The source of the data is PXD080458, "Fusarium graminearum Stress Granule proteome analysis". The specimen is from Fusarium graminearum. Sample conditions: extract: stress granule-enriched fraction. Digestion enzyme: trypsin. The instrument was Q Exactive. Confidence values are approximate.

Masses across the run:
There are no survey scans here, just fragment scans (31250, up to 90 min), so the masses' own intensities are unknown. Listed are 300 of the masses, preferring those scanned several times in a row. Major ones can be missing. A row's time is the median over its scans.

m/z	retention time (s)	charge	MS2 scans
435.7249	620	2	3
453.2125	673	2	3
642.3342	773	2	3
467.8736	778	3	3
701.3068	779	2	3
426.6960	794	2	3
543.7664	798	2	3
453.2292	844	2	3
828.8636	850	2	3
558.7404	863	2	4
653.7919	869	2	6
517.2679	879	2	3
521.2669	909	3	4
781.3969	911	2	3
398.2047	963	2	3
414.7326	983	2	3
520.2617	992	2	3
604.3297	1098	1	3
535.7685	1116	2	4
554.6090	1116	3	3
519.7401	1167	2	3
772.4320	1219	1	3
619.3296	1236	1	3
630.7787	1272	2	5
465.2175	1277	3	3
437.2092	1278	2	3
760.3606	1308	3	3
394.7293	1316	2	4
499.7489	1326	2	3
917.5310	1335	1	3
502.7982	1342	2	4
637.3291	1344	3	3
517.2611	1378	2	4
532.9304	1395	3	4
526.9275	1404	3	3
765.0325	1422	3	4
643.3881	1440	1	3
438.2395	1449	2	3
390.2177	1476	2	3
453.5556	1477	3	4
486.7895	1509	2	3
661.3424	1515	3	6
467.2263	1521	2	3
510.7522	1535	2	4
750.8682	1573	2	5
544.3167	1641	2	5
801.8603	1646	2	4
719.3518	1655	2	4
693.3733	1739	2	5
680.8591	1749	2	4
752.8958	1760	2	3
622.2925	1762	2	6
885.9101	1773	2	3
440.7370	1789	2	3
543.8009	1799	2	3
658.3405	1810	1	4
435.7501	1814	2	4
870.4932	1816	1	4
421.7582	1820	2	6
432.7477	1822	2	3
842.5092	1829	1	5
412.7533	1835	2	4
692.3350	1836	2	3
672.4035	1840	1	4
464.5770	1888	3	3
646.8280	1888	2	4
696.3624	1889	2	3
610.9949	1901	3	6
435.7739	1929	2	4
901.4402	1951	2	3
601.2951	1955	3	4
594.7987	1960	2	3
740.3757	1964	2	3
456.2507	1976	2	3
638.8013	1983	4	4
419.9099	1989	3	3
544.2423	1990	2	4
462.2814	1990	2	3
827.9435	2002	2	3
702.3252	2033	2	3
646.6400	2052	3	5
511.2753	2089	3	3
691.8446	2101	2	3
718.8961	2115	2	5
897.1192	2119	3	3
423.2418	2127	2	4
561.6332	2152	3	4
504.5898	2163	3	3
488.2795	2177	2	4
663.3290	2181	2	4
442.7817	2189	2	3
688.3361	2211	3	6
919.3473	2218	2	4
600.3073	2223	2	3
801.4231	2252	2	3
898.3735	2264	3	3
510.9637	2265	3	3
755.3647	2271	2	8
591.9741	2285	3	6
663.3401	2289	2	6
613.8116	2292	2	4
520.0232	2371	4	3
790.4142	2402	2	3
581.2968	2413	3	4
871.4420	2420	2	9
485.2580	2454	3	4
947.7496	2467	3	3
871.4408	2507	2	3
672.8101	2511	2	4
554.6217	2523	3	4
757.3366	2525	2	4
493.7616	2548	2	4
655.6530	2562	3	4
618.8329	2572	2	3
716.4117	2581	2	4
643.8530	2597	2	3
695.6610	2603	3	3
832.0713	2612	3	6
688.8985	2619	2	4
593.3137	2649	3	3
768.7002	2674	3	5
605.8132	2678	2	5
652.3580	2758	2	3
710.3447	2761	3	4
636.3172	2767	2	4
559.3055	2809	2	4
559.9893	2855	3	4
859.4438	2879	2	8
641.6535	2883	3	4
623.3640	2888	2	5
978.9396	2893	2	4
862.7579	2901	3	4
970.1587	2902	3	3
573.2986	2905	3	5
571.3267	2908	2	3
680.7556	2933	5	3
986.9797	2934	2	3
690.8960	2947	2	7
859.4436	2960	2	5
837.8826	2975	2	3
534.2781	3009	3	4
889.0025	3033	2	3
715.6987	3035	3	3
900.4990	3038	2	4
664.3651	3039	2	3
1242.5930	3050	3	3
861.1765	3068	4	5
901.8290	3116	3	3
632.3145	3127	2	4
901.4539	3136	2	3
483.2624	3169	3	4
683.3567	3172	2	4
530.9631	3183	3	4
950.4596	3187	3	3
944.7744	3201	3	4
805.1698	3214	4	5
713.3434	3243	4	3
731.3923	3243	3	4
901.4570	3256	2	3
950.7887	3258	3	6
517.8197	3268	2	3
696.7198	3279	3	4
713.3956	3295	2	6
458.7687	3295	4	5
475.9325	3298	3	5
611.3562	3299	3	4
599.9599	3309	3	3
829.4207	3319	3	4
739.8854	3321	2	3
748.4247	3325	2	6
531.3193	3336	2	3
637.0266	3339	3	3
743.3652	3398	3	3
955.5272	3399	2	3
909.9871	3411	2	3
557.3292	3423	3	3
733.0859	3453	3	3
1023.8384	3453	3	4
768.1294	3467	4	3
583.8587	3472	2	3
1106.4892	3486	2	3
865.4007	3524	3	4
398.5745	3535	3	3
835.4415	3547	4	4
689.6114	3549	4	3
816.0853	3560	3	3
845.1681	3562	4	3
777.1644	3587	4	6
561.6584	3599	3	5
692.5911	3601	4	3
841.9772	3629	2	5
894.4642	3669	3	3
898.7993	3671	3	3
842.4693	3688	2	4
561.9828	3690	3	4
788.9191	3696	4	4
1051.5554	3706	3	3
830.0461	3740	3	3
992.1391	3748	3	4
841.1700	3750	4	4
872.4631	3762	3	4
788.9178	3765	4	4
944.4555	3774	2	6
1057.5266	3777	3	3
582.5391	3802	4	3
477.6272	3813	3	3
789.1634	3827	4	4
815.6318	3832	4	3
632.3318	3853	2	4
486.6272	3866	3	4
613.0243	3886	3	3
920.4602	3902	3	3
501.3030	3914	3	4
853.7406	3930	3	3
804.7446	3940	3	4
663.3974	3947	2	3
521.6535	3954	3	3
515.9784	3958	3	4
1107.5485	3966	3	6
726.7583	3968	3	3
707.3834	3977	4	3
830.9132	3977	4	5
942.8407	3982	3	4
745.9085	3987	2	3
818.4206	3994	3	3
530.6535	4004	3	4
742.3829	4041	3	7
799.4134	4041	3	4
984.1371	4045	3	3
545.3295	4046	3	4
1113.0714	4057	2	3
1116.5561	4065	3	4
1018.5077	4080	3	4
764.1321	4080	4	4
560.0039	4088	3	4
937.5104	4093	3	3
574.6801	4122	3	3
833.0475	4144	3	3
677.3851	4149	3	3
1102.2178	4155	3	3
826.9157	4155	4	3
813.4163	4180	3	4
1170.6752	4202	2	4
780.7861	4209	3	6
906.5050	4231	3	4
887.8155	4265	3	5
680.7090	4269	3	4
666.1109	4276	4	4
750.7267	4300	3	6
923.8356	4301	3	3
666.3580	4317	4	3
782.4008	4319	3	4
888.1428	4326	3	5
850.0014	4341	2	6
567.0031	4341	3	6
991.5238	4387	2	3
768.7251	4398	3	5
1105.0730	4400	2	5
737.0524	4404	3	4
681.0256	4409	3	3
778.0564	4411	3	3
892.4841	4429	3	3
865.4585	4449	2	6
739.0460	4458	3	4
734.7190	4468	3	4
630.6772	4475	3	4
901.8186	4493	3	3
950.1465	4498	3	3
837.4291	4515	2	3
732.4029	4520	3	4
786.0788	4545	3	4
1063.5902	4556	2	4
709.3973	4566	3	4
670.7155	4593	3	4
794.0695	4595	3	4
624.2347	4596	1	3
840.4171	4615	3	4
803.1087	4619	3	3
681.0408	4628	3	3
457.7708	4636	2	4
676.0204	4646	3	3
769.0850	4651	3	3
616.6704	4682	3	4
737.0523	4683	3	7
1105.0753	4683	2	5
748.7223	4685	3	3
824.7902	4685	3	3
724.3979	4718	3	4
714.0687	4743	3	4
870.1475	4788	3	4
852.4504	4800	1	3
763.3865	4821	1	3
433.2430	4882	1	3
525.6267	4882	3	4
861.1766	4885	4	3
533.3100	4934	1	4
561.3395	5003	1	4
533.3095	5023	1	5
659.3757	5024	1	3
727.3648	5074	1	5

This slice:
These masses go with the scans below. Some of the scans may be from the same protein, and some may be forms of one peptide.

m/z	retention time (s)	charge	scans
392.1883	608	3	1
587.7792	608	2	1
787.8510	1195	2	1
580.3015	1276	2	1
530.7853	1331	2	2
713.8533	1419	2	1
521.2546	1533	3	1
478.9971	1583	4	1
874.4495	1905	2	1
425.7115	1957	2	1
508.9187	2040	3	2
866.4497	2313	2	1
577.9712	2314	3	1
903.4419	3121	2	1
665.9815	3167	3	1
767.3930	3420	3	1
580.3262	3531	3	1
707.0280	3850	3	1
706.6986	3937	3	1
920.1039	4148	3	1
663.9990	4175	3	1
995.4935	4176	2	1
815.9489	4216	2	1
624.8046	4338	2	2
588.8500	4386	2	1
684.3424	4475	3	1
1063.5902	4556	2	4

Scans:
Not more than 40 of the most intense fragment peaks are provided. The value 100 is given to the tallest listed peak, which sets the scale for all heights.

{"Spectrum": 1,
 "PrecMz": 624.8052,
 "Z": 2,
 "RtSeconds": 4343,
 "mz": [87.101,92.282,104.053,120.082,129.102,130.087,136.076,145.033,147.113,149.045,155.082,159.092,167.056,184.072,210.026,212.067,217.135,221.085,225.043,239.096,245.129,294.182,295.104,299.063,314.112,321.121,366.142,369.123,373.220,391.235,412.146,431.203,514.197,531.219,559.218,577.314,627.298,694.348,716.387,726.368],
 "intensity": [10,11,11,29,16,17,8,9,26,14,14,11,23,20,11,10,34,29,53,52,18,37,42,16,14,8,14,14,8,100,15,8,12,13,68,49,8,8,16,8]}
Assignment: no peptide assigned

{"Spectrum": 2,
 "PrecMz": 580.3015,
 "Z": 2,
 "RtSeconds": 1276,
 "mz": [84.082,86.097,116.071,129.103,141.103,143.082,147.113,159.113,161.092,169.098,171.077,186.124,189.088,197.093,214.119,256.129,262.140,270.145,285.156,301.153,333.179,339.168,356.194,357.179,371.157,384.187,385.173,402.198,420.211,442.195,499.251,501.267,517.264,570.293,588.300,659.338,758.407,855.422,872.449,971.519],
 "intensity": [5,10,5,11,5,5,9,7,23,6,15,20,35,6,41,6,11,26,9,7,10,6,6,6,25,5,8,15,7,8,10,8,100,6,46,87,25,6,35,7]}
Assignment: TSVNVAAPSADK, confident
Source protein: Pre-mRNA polyadenylation factor FIP1 (FIP1, Q4IF44, Gibberella zeae)
Annotation: 147.113 is y1, 262.140 is y2, 333.179 is y3, 420.211 is y4, 517.264 is y5, 588.300 is y6, 659.338 is y7, 758.407 is y8, 872.449 is y9, 971.519 is y10, 189.088 is b2, 402.198 is b4, 501.267 is b5, 129.103 is y1-H2O, 499.251 is y5-H2O, 570.293 is y6-H2O, 855.422 is y9-NH3, 171.077 is b2-H2O, 270.145 is b3-H2O, 384.187 is b4-H2O, 385.173 is b4-NH3, 161.092 is a2, 141.103 is internal-AP-CO, 143.082 is internal-AA, 169.098 is internal-AP, 186.124 is internal-VN-CO, 214.119 is internal-VN, 256.129 is internal-APS, 285.156 is internal-NVA, 301.153 is internal-SVN, 356.194 is internal-NVAA, 371.157 is internal-PSAD, 84.082 is immonium K-NH3

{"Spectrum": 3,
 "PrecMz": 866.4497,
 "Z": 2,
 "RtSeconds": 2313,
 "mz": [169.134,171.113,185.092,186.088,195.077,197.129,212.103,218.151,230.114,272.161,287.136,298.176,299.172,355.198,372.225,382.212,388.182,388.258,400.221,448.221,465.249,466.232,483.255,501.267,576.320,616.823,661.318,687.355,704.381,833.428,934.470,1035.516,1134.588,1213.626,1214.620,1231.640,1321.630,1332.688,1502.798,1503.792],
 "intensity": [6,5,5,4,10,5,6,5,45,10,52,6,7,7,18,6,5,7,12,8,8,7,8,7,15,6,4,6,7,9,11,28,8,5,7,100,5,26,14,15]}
Assignment: TQGLTPVTTEQGMGLAK, confident
Source protein: Uncharacterized protein (FUG_LOCUS431662, A0A2H3FHS0, Gibberella zeae)
Annotation: 218.151 is y2, 388.258 is y4, 576.320 is y6, 704.381 is y7, 833.428 is y8, 934.470 is y9, 1035.516 is y10, 1134.588 is y11, 1231.640 is y12, 1332.688 is y13, 1502.798 is y15, 230.114 is b2, 287.136 is b3, 400.221 is b4, 501.267 is b5, 687.355 is y7-NH3, 1214.620 is y12-NH3, 212.103 is b2-H2O, 382.212 is b4-H2O, 483.255 is b5-H2O, 372.225 is a4, 169.134 is internal-PV-CO, 171.113 is internal-GL, 186.088 is internal-QG, 197.129 is internal-PV, 272.161 is internal-GLT, 298.176 is internal-TPV, 299.172 is internal-QGL, 1503.792 is y15 13C

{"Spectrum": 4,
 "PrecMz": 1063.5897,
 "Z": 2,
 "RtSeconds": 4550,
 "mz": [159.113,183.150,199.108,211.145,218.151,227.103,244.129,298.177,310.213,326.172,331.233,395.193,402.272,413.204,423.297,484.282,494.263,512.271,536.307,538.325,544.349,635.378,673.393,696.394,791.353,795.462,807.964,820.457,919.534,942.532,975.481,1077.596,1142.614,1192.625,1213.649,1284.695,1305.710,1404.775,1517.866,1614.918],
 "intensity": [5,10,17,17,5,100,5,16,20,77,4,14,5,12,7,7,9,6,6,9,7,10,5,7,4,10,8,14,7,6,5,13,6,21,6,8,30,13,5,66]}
Assignment: no confident match

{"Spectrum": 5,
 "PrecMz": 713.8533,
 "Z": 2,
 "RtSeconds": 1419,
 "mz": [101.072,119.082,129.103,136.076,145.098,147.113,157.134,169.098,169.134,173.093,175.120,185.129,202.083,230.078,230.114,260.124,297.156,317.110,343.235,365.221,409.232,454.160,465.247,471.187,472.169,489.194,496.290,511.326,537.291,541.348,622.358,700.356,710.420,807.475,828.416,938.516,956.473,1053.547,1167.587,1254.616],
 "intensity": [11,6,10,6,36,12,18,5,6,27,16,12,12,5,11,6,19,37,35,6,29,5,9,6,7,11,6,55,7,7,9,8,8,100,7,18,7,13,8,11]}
Assignment: TASNDMPAQPAPVK, confident
Source protein: Pre-mRNA polyadenylation factor FIP1 (FIP1, Q4IF44, Gibberella zeae)
Annotation: 147.113 is y1, 343.235 is y3, 511.326 is y5, 710.420 is y7, 807.475 is y8, 938.516 is y9, 1053.547 is y10, 1167.587 is y11, 1254.616 is y12, 173.093 is b2, 260.124 is b3, 489.194 is b5, 129.103 is y1-H2O, 622.358 is y6-NH3, 471.187 is b5-H2O, 472.169 is b5-NH3, 145.098 is a2, 169.098 is internal-PA, 202.083 is internal-SN, 230.078 is internal-ND, 297.156 is internal-PAQ, 317.110 is internal-SND, 365.221 is internal-PAPV, 465.247 is internal-PAQPA, 101.072 is immonium Q

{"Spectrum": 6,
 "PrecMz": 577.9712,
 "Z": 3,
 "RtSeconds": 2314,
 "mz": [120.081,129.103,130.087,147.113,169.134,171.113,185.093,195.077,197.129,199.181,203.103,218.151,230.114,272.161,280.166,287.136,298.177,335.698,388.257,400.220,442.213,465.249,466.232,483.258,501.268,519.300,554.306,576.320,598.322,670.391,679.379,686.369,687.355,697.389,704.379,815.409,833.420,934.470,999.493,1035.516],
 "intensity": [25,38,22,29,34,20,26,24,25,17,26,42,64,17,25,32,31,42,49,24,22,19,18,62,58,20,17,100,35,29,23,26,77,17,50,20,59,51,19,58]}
The same neutral mass as scan 3, in a different charge state and at about the same time. Shared peaks include scan 3's b5, y2, y4, y6, y7, y8, y9 and y10.
Assignment: TQGLTPVTTEQGMGLAK, confident
Source protein: Uncharacterized protein (FUG_LOCUS431662, A0A2H3FHS0, Gibberella zeae)
Annotation: 147.113 is y1, 218.151 is y2, 388.257 is y4, 519.300 is y5, 576.320 is y6, 704.379 is y7, 833.420 is y8, 934.470 is y9, 1035.516 is y10, 230.114 is b2, 287.136 is b3, 400.220 is b4, 501.268 is b5, 598.322 is b6, 697.389 is b7, 129.103 is y1-H2O, 130.087 is y1-NH3, 687.355 is y7-NH3, 815.409 is y8-H2O, 483.258 is b5-H2O, 679.379 is b7-H2O, 169.134 is internal-PV-CO, 171.113 is internal-GL, 185.093 is internal-TT-H2O, 197.129 is internal-PV, 203.103 is internal-TT, 272.161 is internal-GLT, 280.166 is internal-TPV-H2O, 298.177 is internal-TPV

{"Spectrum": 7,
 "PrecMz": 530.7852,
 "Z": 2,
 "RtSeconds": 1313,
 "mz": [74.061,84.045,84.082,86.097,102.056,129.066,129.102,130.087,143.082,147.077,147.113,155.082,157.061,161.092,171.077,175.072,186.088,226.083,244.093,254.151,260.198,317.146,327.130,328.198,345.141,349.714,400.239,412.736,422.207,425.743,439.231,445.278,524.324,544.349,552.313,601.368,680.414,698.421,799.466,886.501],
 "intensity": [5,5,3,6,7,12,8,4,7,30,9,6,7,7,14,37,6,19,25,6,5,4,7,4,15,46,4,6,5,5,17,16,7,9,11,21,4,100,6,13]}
Assignment: SSSTPGVGQIK, confident
Source protein: Uncharacterized protein (FUG_LOCUS431662, A0A2H3FHS0, Gibberella zeae)
Annotation: 147.113 is y1, 260.198 is y2, 445.278 is y4, 544.349 is y5, 601.368 is y6, 698.421 is y7, 349.714 is y7^2, 799.466 is y8, 400.239 is y8^2, 886.501 is y9, 175.072 is b2, 129.102 is y1-H2O, 130.087 is y1-NH3, 157.061 is b2-H2O, 244.093 is b3-H2O, 345.141 is b4-H2O, 147.077 is a2, 155.082 is internal-PG, 186.088 is internal-GQ, 254.151 is internal-PGV, 439.231 is internal-PGVGQ, 552.313 is internal-PGVGQI, 74.061 is immonium T, 84.045 is immonium Q-NH3, 84.082 is immonium K-NH3, 86.097 is immonium L/I

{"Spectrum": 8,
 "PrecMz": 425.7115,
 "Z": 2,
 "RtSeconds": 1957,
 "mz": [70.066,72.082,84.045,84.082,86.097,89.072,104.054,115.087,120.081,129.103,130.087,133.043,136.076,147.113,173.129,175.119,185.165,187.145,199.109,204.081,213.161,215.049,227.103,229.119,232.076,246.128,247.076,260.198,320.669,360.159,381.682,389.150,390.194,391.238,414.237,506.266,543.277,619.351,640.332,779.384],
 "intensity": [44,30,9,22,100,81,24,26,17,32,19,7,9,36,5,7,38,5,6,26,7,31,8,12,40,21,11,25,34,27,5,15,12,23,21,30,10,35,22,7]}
Assignment: AC[Carbamidomethyl]IDMLK, confident
Source protein: Uncharacterized protein (FUG_LOCUS431662, A0A2H3FHS0, Gibberella zeae)
Annotation: 147.113 is y1, 260.198 is y2, 391.238 is y3, 506.266 is y4, 619.351 is y5, 779.384 is y6, 390.194 is y6^2, 232.076 is b2, 129.103 is y1-H2O, 130.087 is y1-NH3, 381.682 is y6-NH3^2, 204.081 is a2, 229.119 is internal-ID, 247.076 is internal-DM, 360.159 is internal-IDM, 389.150 is internal-C[Carbamidomethyl]ID, 84.082 is immonium K-NH3, 86.097 is immonium L/I, 104.054 is immonium M, 133.043 is immonium C(cam)

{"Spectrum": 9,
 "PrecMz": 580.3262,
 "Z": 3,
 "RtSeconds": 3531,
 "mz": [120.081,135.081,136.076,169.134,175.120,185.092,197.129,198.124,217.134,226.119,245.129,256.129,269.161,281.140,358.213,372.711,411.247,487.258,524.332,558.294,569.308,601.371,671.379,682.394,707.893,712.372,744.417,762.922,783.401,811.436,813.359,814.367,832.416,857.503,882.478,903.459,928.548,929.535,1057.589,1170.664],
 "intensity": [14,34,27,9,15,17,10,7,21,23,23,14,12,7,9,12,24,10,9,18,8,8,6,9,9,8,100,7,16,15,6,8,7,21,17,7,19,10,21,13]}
Assignment: VPQPFLEAIYGIHVR, confident
Source protein: CP-type G domain-containing protein (FUG_LOCUS122176, A0A4U9FCL3, Gibberella zeae)
Annotation: 175.120 is y1, 411.247 is y3, 524.332 is y4, 744.417 is y6, 372.711 is y6^2, 857.503 is y7, 928.548 is y8, 1057.589 is y9, 1170.664 is y10, 707.893 is y12^2, 197.129 is b2, 569.308 is b5, 682.394 is b6, 811.436 is b7, 882.478 is b8, 762.922 is y13-H2O^2, 169.134 is a2, 198.124 is internal-PQ-CO, 217.134 is internal-PF-CO, 226.119 is internal-PQ, 245.129 is internal-PF, 358.213 is internal-PFL, 487.258 is internal-PFLE, 558.294 is internal-PFLEA, 671.379 is internal-PFLEAI, 712.372 is internal-PQPFLE, 120.081 is immonium F, 136.076 is immonium Y

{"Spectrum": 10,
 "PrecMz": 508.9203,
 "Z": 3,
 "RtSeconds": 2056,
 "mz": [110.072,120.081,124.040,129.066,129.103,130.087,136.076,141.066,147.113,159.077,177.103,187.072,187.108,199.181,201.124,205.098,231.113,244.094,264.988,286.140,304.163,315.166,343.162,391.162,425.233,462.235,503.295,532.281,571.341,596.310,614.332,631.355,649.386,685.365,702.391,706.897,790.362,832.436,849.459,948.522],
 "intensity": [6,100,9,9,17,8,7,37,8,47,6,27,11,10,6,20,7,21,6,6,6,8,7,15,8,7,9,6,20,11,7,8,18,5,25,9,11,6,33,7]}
Assignment: GEFGADVFAQNNKK, confident
Source protein: Pre-mRNA polyadenylation factor FIP1 (FIP1, Q4IF44, Gibberella zeae)
Annotation: 147.113 is y1, 503.295 is y4, 631.355 is y5, 702.391 is y6, 849.459 is y7, 425.233 is y7^2, 948.522 is y8, 532.281 is y9^2, 596.310 is y11^2, 187.072 is b2, 391.162 is b4, 129.103 is y1-H2O, 130.087 is y1-NH3, 614.332 is y5-NH3, 685.365 is y6-NH3, 832.436 is y7-NH3, 159.077 is a2, 129.066 is internal-GA, 177.103 is internal-FG-CO, 205.098 is internal-FG, 244.094 is internal-GAD, 286.140 is internal-ADV, 343.162 is internal-GADV, 120.081 is immonium F

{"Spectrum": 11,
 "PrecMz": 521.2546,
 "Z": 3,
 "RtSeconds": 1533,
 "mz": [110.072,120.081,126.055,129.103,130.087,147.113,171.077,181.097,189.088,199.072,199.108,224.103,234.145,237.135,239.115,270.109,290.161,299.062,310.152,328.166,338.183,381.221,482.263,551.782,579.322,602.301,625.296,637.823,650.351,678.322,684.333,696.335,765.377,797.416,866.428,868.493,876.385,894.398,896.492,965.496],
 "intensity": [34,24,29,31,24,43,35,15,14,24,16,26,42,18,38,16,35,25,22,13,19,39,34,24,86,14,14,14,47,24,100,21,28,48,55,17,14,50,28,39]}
Assignment: ESAATHVTDAPTFSK, confident
Source protein: Uncharacterized protein (FUG_LOCUS431662, A0A2H3FHS0, Gibberella zeae)
Annotation: 147.113 is y1, 234.145 is y2, 482.263 is y4, 290.161 is y5^2, 650.351 is y6, 765.377 is y7, 866.428 is y8, 965.496 is y9, 551.782 is y10^2, 602.301 is y11^2, 637.823 is y12^2, 696.335 is b7, 129.103 is y1-H2O, 130.087 is y1-NH3, 199.072 is b2-H2O, 270.109 is b3-H2O, 678.322 is b7-H2O, 894.398 is b9-H2O, 189.088 is a2, 181.097 is internal-PT-H2O, 199.108 is internal-PT, 237.135 is internal-HV, 239.115 is internal-TH, 310.152 is internal-ATH, 338.183 is internal-THV, 110.072 is immonium H, 120.081 is immonium F

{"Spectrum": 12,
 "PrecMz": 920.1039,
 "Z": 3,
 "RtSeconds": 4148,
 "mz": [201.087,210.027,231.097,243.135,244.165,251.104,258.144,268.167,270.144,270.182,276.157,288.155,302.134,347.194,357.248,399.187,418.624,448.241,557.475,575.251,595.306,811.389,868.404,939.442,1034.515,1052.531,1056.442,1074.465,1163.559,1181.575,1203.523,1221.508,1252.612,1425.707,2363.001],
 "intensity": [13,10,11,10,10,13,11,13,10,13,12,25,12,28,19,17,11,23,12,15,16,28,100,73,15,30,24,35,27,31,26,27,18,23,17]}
Assignment: SVTEQGDLDEFLATAELAGTDFTAEK, confident
Source protein: CP-type G domain-containing protein (FUG_LOCUS122176, A0A4U9FCL3, Gibberella zeae)
Annotation: 276.157 is y2, 347.194 is y3, 448.241 is y4, 595.306 is y5, 811.389 is y7, 868.404 is y8, 939.442 is y9, 1052.531 is y10, 1181.575 is y11, 1252.612 is y12, 288.155 is b3, 1074.465 is b10, 258.144 is y2-H2O, 1034.515 is y10-H2O, 1163.559 is y11-H2O, 270.144 is b3-H2O, 399.187 is b4-H2O, 1056.442 is b10-H2O, 1203.523 is b11-H2O, 201.087 is internal-AE, 231.097 is internal-TE, 243.135 is internal-EL, 302.134 is internal-TAE

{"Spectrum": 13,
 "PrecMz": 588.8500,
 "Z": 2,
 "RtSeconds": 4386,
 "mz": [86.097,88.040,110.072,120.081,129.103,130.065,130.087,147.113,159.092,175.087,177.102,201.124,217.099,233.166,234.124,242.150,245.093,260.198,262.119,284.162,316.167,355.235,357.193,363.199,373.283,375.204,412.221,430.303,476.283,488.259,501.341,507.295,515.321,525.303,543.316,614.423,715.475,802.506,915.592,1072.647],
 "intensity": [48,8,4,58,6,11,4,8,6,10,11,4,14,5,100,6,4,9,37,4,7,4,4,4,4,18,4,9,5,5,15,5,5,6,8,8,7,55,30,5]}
Assignment: NFISTLAGLLK, probable
Source protein: Chitin synthase 7 (CHS7, A0A1C3YIF8, Gibberella zeae)
Annotation: 147.113 is y1, 260.198 is y2, 373.283 is y3, 430.303 is y4, 501.341 is y5, 614.423 is y6, 715.475 is y7, 802.506 is y8, 915.592 is y9, 262.119 is b2, 375.204 is b3, 129.103 is y1-H2O, 130.087 is y1-NH3, 245.093 is b2-NH3, 357.193 is b3-H2O, 234.124 is a2, 201.124 is internal-IS, 242.150 is internal-LAG, 355.235 is internal-LAGL, 86.097 is immonium L/I, 120.081 is immonium F

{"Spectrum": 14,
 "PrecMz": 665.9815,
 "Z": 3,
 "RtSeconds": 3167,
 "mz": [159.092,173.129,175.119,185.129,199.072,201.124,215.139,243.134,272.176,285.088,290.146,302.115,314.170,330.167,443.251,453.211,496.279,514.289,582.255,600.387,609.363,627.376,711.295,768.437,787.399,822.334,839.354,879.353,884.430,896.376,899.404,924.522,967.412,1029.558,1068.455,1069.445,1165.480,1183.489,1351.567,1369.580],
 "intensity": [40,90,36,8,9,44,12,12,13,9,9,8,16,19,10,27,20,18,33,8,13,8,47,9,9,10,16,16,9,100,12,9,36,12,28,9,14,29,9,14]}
Assignment: TVELALWDTAGQEEYDR, confident
Source protein: Uncharacterized protein (FUG_LOCUS431662, A0A2H3FHS0, Gibberella zeae)
Annotation: 175.119 is y1, 290.146 is y2, 453.211 is y3, 582.255 is y4, 711.295 is y5, 839.354 is y6, 896.376 is y7, 967.412 is y8, 1068.455 is y9, 1183.489 is y10, 1369.580 is y11, 201.124 is b2, 330.167 is b3, 443.251 is b4, 514.289 is b5, 627.376 is b6, 822.334 is y6-NH3, 879.353 is y7-NH3, 1165.480 is y10-H2O, 1351.567 is y11-H2O, 496.279 is b5-H2O, 609.363 is b6-H2O, 173.129 is a2, 185.129 is internal-LA, 215.139 is internal-EL-CO, 243.134 is internal-EL, 302.115 is internal-WD, 314.170 is internal-ELA, 159.092 is immonium W

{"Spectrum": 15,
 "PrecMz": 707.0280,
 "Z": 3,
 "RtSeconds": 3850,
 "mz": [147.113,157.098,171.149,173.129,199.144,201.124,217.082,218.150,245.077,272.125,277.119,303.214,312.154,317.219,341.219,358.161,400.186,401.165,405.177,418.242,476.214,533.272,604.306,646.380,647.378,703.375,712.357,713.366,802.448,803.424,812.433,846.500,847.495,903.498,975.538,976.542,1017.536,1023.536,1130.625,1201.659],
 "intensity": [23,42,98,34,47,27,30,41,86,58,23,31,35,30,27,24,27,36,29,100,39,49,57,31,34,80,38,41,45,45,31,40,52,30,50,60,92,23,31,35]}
Assignment: GVDEIFEQAINTVVAN[Deamidated]DRK, confident
Source protein: Uncharacterized protein (FUG_LOCUS431662, A0A2H3FHS0, Gibberella zeae)
Annotation: 147.113 is y1, 303.214 is y2, 418.242 is y3, 533.272 is y4, 604.306 is y5, 703.375 is y6, 802.448 is y7, 903.498 is y8, 1017.536 is y9, 1130.625 is y10, 1201.659 is y11, 803.424 is y14^2, 157.098 is b2, 272.125 is b3, 401.165 is b4, 171.149 is internal-VV-CO, 173.129 is internal-TV-CO, 199.144 is internal-VV, 201.124 is internal-TV, 217.082 is internal-DE-CO, 245.077 is internal-DE, 277.119 is internal-FE, 358.161 is internal-DEI, 405.177 is internal-FEQ, 476.214 is internal-FEQA

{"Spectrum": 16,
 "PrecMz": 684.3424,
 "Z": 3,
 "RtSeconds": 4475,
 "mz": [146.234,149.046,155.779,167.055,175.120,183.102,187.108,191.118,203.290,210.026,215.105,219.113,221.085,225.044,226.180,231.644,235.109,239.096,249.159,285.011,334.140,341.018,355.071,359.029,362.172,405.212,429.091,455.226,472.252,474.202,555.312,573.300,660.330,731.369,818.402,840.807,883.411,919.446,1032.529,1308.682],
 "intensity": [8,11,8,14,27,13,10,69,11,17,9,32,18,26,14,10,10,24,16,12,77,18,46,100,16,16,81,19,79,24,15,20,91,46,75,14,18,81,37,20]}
Assignment: AFDVFYYLLTSASTPAER, confident
Source protein: Chitin synthase 7 (CHS7, A0A1C3YIF8, Gibberella zeae)
Annotation: 175.120 is y1, 472.252 is y4, 573.300 is y5, 660.330 is y6, 731.369 is y7, 818.402 is y8, 919.446 is y9, 1032.529 is y10, 1308.682 is y12, 219.113 is b2, 334.140 is b3, 455.226 is y4-NH3, 191.118 is a2, 187.108 is internal-DV-CO, 215.105 is internal-DV, 362.172 is internal-FDV, 474.202 is internal-FYY

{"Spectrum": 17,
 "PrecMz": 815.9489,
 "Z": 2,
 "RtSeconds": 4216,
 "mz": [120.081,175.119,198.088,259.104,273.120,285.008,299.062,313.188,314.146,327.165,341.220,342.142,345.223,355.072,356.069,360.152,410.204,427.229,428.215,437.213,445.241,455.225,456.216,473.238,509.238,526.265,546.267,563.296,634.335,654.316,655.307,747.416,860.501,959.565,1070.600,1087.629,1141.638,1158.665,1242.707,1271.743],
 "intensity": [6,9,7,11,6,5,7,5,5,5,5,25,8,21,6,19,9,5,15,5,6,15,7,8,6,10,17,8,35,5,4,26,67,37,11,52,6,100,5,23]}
Assignment: unassigned

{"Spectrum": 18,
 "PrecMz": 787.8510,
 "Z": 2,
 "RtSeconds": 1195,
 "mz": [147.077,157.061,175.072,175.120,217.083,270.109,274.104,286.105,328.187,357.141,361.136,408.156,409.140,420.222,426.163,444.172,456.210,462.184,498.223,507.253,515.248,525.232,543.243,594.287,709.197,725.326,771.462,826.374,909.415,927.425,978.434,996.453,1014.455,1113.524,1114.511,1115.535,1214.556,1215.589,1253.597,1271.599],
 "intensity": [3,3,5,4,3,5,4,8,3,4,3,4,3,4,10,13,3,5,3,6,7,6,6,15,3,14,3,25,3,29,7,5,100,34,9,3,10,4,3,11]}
Assignment: SSEGTVSTTMSSSTGR, confident
Source protein: Uncharacterized protein (FUG_LOCUS431662, A0A2H3FHS0, Gibberella zeae)
Annotation: 175.120 is y1, 420.222 is y4, 507.253 is y5, 594.287 is y6, 725.326 is y7, 826.374 is y8, 927.425 is y9, 1014.455 is y10, 1113.524 is y11, 1271.599 is y13, 175.072 is b2, 361.136 is b4, 462.184 is b5, 909.415 is y9-H2O, 996.453 is y10-H2O, 157.061 is b2-H2O, 286.105 is b3-H2O, 444.172 is b5-H2O, 543.243 is b6-H2O, 147.077 is a2, 217.083 is internal-SE, 274.104 is internal-SEG

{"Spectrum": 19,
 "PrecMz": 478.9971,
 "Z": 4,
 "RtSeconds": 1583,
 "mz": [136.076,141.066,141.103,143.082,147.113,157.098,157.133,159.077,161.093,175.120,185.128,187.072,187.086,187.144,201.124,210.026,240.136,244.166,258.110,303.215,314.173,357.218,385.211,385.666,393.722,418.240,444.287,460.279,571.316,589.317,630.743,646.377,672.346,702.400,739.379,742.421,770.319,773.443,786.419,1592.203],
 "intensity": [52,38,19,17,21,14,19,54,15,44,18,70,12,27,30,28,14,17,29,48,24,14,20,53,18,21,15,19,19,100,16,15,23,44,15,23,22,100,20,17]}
Assignment: not identified

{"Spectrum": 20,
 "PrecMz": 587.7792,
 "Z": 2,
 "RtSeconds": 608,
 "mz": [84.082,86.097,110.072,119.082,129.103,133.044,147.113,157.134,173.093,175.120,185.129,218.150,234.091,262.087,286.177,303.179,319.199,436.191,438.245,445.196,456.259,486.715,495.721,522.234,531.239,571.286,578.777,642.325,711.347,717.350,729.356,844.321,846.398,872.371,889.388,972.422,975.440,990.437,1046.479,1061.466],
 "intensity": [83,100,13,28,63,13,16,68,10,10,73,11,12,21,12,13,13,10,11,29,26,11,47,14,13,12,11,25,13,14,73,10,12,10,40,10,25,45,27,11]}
Assignment: LATC[Carbamidomethyl]SADHTAK, confident
Source protein: Uncharacterized protein (FUG_LOCUS35040, A0A2H3FF90, Gibberella zeae)
Annotation: 147.113 is y1, 218.150 is y2, 319.199 is y3, 456.259 is y4, 571.286 is y5, 642.325 is y6, 729.356 is y7, 889.388 is y8, 445.196 is y8^2, 990.437 is y9, 495.721 is y9^2, 1061.466 is y10, 531.239 is y10^2, 185.129 is b2, 286.177 is b3, 129.103 is y1-H2O, 438.245 is y4-H2O, 711.347 is y7-H2O, 436.191 is y8-H2O^2, 972.422 is y9-H2O, 486.715 is y9-H2O^2, 522.234 is y10-H2O^2, 157.134 is a2, 578.777 is precursor-H2O^2, 173.093 is internal-AT, 234.091 is internal-TC[Carbamidomethyl]-CO, 262.087 is internal-TC[Carbamidomethyl], 84.082 is immonium K-NH3, 86.097 is immonium L/I, 110.072 is immonium H, 133.044 is immonium C(cam)

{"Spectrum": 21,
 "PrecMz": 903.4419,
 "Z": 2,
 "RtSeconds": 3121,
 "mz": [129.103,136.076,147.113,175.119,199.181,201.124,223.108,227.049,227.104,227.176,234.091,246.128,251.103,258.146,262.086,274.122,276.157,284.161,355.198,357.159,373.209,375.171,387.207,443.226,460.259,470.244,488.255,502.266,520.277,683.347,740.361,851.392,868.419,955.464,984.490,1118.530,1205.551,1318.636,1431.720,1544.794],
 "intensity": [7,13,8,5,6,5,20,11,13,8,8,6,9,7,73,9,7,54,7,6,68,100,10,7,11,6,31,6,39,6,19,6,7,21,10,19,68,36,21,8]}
Assignment: TC[Carbamidomethyl]LLISYSQGYFPEK, confident
Source protein: Uncharacterized protein (FUG_LOCUS431662, A0A2H3FHS0, Gibberella zeae)
Annotation: 147.113 is y1, 276.157 is y2, 373.209 is y3, 520.277 is y4, 683.347 is y5, 740.361 is y6, 868.419 is y7, 955.464 is y8, 1118.530 is y9, 1205.551 is y10, 1318.636 is y11, 1431.720 is y12, 1544.794 is y13, 262.086 is b2, 375.171 is b3, 488.255 is b4, 129.103 is y1-H2O, 258.146 is y2-H2O, 355.198 is y3-H2O, 502.266 is y4-H2O, 851.392 is y7-NH3, 357.159 is b3-H2O, 470.244 is b4-H2O, 234.091 is a2, 460.259 is a4, 199.181 is internal-LL-CO, 201.124 is internal-IS, 223.108 is internal-SY-CO, 227.104 is internal-PE, 227.176 is internal-LL, 246.128 is internal-C[Carbamidomethyl]L-CO, 251.103 is internal-SY, 274.122 is internal-C[Carbamidomethyl]L, 387.207 is internal-C[Carbamidomethyl]LL, 136.076 is immonium Y

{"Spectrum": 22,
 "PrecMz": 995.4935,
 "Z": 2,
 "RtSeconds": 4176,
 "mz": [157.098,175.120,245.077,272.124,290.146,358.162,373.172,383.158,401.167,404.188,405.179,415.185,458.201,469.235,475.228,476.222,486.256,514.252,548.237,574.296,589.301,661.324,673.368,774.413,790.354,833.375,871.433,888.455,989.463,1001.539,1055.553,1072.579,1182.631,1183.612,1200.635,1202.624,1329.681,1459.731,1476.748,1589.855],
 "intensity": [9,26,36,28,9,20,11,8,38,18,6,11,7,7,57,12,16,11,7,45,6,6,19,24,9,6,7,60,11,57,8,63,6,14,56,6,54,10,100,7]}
Against scan 15, this peptide measures about 129.09 Da lighter. Recurring here: scan 15's b2, b3 and b4. Moved by the same mass: that scan's y4 to 404.188 (y3 here), y5 to 475.228 (y4 here), y6 to 574.296 (y5 here), y7 to 673.368 (y6 here), y8 to 774.413 (y7 here).
Assignment: GVDEIFEQAINTVVANDR, confident
Source protein: Uncharacterized protein (FUG_LOCUS431662, A0A2H3FHS0, Gibberella zeae)
Annotation: 175.120 is y1, 290.146 is y2, 404.188 is y3, 475.228 is y4, 574.296 is y5, 673.368 is y6, 774.413 is y7, 888.455 is y8, 1001.539 is y9, 1072.579 is y10, 1200.635 is y11, 1329.681 is y12, 1476.748 is y13, 157.098 is b2, 272.124 is b3, 401.167 is b4, 514.252 is b5, 661.324 is b6, 989.463 is b9, 458.201 is y4-NH3, 871.433 is y8-NH3, 1055.553 is y10-NH3, 1182.631 is y11-H2O, 1183.612 is y11-NH3, 1459.731 is y13-NH3, 383.158 is b4-H2O, 373.172 is a4, 486.256 is a5, 245.077 is internal-DE, 358.162 is internal-DEI, 405.179 is internal-FEQ

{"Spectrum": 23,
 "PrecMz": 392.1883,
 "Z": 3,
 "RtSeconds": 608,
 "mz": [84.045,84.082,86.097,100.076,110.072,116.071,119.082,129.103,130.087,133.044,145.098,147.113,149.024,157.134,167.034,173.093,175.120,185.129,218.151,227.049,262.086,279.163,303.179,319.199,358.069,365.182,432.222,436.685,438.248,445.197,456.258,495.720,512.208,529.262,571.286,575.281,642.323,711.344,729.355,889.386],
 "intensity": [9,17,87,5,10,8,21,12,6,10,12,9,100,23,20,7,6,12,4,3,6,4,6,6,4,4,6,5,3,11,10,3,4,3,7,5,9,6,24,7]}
The same neutral mass as scan 20, at another charge and at about the same time. Shared peaks include scan 20's y3, y4, y5, y6, y7, y8, y8^2 and y9^2.
Assignment: LATC[Carbamidomethyl]SADHTAK, confident
Source protein: Uncharacterized protein (FUG_LOCUS35040, A0A2H3FF90, Gibberella zeae)
Annotation: 147.113 is y1, 218.151 is y2, 319.199 is y3, 456.258 is y4, 571.286 is y5, 642.323 is y6, 729.355 is y7, 365.182 is y7^2, 889.386 is y8, 445.197 is y8^2, 495.720 is y9^2, 185.129 is b2, 129.103 is y1-H2O, 130.087 is y1-NH3, 438.248 is y4-H2O, 711.344 is y7-H2O, 436.685 is y8-NH3^2, 157.134 is a2, 145.098 is internal-AT-CO, 173.093 is internal-AT, 262.086 is internal-TC[Carbamidomethyl], 84.082 is immonium K-NH3, 86.097 is immonium L/I, 110.072 is immonium H, 133.044 is immonium C(cam)

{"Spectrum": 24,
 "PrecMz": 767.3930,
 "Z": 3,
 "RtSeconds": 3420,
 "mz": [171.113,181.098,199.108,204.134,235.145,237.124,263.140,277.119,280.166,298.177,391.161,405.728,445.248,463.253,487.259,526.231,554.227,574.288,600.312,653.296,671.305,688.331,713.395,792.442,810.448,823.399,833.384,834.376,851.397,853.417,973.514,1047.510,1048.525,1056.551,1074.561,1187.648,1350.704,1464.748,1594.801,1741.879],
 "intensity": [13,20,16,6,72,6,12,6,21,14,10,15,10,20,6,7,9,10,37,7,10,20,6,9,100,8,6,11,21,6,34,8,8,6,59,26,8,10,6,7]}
Assignment: YVPTVFENYITYPIHSATGK, confident
Source protein: Uncharacterized protein (FUG_LOCUS431662, A0A2H3FHS0, Gibberella zeae)
Annotation: 204.134 is y2, 463.253 is y5, 600.312 is y6, 713.395 is y7, 810.448 is y8, 405.728 is y8^2, 973.514 is y9, 487.259 is y9^2, 1074.561 is y10, 1187.648 is y11, 1350.704 is y12, 1464.748 is y13, 263.140 is b2, 792.442 is y8-H2O, 1056.551 is y10-H2O, 235.145 is a2, 171.113 is internal-PT-CO, 181.098 is internal-PT-H2O, 199.108 is internal-PT, 277.119 is internal-FE, 280.166 is internal-VPT-H2O, 298.177 is internal-VPT, 391.161 is internal-FEN, 445.248 is internal-PTVF, 554.227 is internal-FENY, 574.288 is internal-PTVFE, 688.331 is internal-PTVFEN

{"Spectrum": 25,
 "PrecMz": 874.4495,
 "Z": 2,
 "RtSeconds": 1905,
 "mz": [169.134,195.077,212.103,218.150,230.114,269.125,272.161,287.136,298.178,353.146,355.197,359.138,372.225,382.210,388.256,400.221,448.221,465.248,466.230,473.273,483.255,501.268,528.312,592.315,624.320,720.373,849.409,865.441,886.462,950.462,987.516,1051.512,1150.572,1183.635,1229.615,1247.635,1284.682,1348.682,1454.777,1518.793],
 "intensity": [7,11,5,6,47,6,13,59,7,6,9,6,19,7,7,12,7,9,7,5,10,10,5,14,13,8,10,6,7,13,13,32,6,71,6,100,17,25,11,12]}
Compared with scan 6, the neutral mass is about 15.99 Da heavier. Shared peaks include scan 6's b2, b3, b4, b5, y2 and y4. Moved by the same mass: that scan's y6 to 592.315, y7 to 720.373, y8 to 849.409, y9 to 950.462, y10 to 1051.512.
Assignment: TQGLTPVTTEQGM[Oxidation]GLAK, confident
Source protein: Uncharacterized protein (FUG_LOCUS431662, A0A2H3FHS0, Gibberella zeae)
Annotation: 218.150 is y2, 388.256 is y4, 592.315 is y6, 720.373 is y7, 849.409 is y8, 950.462 is y9, 1051.512 is y10, 1150.572 is y11, 1247.635 is y12, 624.320 is y12^2, 1348.682 is y13, 1518.793 is y15, 230.114 is b2, 287.136 is b3, 400.221 is b4, 501.268 is b5, 528.312 is y6-CH4SO, 886.462 is y9-CH4SO, 987.516 is y10-CH4SO, 1183.635 is y12-CH4SO, 1229.615 is y12-H2O, 1284.682 is y13-CH4SO, 212.103 is b2-H2O, 269.125 is b3-H2O, 382.210 is b4-H2O, 483.255 is b5-H2O, 372.225 is a4, 473.273 is a5, 865.441 is precursor-H2O^2, 272.161 is internal-GLT, 298.178 is internal-TPV

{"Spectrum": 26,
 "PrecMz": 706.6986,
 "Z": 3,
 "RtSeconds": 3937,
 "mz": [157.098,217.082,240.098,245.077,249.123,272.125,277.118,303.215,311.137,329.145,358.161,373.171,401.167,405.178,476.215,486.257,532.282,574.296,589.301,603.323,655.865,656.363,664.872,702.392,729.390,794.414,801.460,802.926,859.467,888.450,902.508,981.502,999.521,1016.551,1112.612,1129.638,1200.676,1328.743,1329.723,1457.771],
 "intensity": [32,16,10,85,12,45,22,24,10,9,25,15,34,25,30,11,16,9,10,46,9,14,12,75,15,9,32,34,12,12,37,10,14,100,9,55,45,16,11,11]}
Against scan 15, this peptide measures about 0.99 Da lighter. Shared peaks include that scan's b2, b3, b4 and y2. Moved by the same mass: scan 15's y4 to 532.282, y5 to 603.323, y6 to 702.392, y7 to 801.460, y8 to 902.508.
Assignment: GVDEIFEQAINTVVANDRK, confident
Source protein: Uncharacterized protein (FUG_LOCUS431662, A0A2H3FHS0, Gibberella zeae)
Annotation: 303.215 is y2, 532.282 is y4, 603.323 is y5, 702.392 is y6, 801.460 is y7, 902.508 is y8, 1016.551 is y9, 1129.638 is y10, 1200.676 is y11, 1328.743 is y12, 664.872 is y12^2, 1457.771 is y13, 729.390 is y13^2, 802.926 is y14^2, 859.467 is y15^2, 981.502 is y17^2, 157.098 is b2, 272.125 is b3, 401.167 is b4, 999.521 is y9-NH3, 1112.612 is y10-NH3, 655.865 is y12-H2O^2, 794.414 is y14-NH3^2, 373.171 is a4, 217.082 is internal-DE-CO, 245.077 is internal-DE, 249.123 is internal-FE-CO, 277.118 is internal-FE, 311.137 is internal-EQA-H2O, 329.145 is internal-EQA, 358.161 is internal-DEI, 405.178 is internal-FEQ, 476.215 is internal-FEQA, 656.363 is y12-H2O^2 13C

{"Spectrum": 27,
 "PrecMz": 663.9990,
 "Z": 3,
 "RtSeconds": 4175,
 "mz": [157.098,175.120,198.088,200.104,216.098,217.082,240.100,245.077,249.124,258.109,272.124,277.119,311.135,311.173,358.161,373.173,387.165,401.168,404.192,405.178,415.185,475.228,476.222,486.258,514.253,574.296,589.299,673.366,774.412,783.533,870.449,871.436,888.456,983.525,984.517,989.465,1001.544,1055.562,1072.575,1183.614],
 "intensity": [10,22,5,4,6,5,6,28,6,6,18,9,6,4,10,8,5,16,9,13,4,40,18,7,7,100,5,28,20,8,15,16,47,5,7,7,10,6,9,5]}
Same neutral mass as scan 22, in a different charge state and at about the same time. The peaks in common include scan 22's y3, y4, y5, y6, y7, y8, y9 and y10.
Assignment: GVDEIFEQAINTVVANDR, confident
Source protein: Uncharacterized protein (FUG_LOCUS431662, A0A2H3FHS0, Gibberella zeae)
Annotation: 175.120 is y1, 404.192 is y3, 475.228 is y4, 574.296 is y5, 673.366 is y6, 774.412 is y7, 888.456 is y8, 1001.544 is y9, 1072.575 is y10, 157.098 is b2, 272.124 is b3, 401.168 is b4, 514.253 is b5, 989.465 is b9, 387.165 is y3-NH3, 870.449 is y8-H2O, 871.436 is y8-NH3, 983.525 is y9-H2O, 984.517 is y9-NH3, 1183.614 is y11-NH3, 373.173 is a4, 486.258 is a5, 198.088 is internal-NT-H2O, 200.104 is internal-QA, 216.098 is internal-NT, 217.082 is internal-DE-CO, 240.100 is internal-EQ-H2O, 245.077 is internal-DE, 249.124 is internal-FE-CO, 258.109 is internal-EQ, 277.119 is internal-FE, 358.161 is internal-DEI, 405.178 is internal-FEQ

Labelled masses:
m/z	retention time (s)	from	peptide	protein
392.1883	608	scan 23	LATC[Carbamidomethyl]SADHTAK	Uncharacterized protein (A0A2H3FF90)
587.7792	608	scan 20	LATC[Carbamidomethyl]SADHTAK	Uncharacterized protein (A0A2H3FF90)
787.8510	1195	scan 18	SSEGTVSTTMSSSTGR	Uncharacterized protein (A0A2H3FHS0)
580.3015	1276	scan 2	TSVNVAAPSADK	FIP1
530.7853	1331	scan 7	SSSTPGVGQIK	Uncharacterized protein (A0A2H3FHS0)
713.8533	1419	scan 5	TASNDMPAQPAPVK	FIP1
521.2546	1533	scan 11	ESAATHVTDAPTFSK	Uncharacterized protein (A0A2H3FHS0)
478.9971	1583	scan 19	unassigned	-
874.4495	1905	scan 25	TQGLTPVTTEQGM[Oxidation]GLAK	Uncharacterized protein (A0A2H3FHS0)
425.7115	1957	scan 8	AC[Carbamidomethyl]IDMLK	Uncharacterized protein (A0A2H3FHS0)
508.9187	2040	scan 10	GEFGADVFAQNNKK	FIP1
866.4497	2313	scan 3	TQGLTPVTTEQGMGLAK	Uncharacterized protein (A0A2H3FHS0)
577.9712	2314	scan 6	TQGLTPVTTEQGMGLAK	Uncharacterized protein (A0A2H3FHS0)
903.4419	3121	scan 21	TC[Carbamidomethyl]LLISYSQGYFPEK	Uncharacterized protein (A0A2H3FHS0)
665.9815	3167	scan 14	TVELALWDTAGQEEYDR	Uncharacterized protein (A0A2H3FHS0)
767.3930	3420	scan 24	YVPTVFENYITYPIHSATGK	Uncharacterized protein (A0A2H3FHS0)
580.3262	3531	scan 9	VPQPFLEAIYGIHVR	CP-type G domain-containing protein (A0A4U9FCL3)
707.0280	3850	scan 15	GVDEIFEQAINTVVAN[Deamidated]DRK	Uncharacterized protein (A0A2H3FHS0)
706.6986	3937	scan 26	GVDEIFEQAINTVVANDRK	Uncharacterized protein (A0A2H3FHS0)
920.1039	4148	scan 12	SVTEQGDLDEFLATAELAGTDFTAEK	CP-type G domain-containing protein (A0A4U9FCL3)
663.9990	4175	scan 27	GVDEIFEQAINTVVANDR	Uncharacterized protein (A0A2H3FHS0)
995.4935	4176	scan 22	GVDEIFEQAINTVVANDR	Uncharacterized protein (A0A2H3FHS0)
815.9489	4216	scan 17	unassigned	-
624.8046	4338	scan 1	unassigned	-
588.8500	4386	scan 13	NFISTLAGLLK	CHS7
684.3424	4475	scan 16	AFDVFYYLLTSASTPAER	CHS7
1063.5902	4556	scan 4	unassigned	-

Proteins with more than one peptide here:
- Scans 2, 5 and 10: 3 peptides of Pre-mRNA polyadenylation factor FIP1 (FIP1, Q4IF44, Gibberella zeae). These scans cover residues 86-99, 106-117 and 190-203 of its 328 residues.
- Scans 3, 6, 7, 8, 11, 14, 15, 18, 21, 22, 24, 25, 26 and 27: 10 peptides of Uncharacterized protein (FUG_LOCUS431662, A0A2H3FHS0, Gibberella zeae). These scans cover residues 26-56, 69-120, 178-201, 217-235 and 251-261 of its 270 residues.
- Scans 9 and 12: 2 peptides of CP-type G domain-containing protein (FUG_LOCUS122176, A0A4U9FCL3, Gibberella zeae). These scans cover residues 61-86 and 434-448 of its 666 residues.
- Scans 13 and 16: 2 peptides of Chitin synthase 7 (CHS7, A0A1C3YIF8, Gibberella zeae). These scans cover residues 183-200 and 254-264 of its 1781 residues.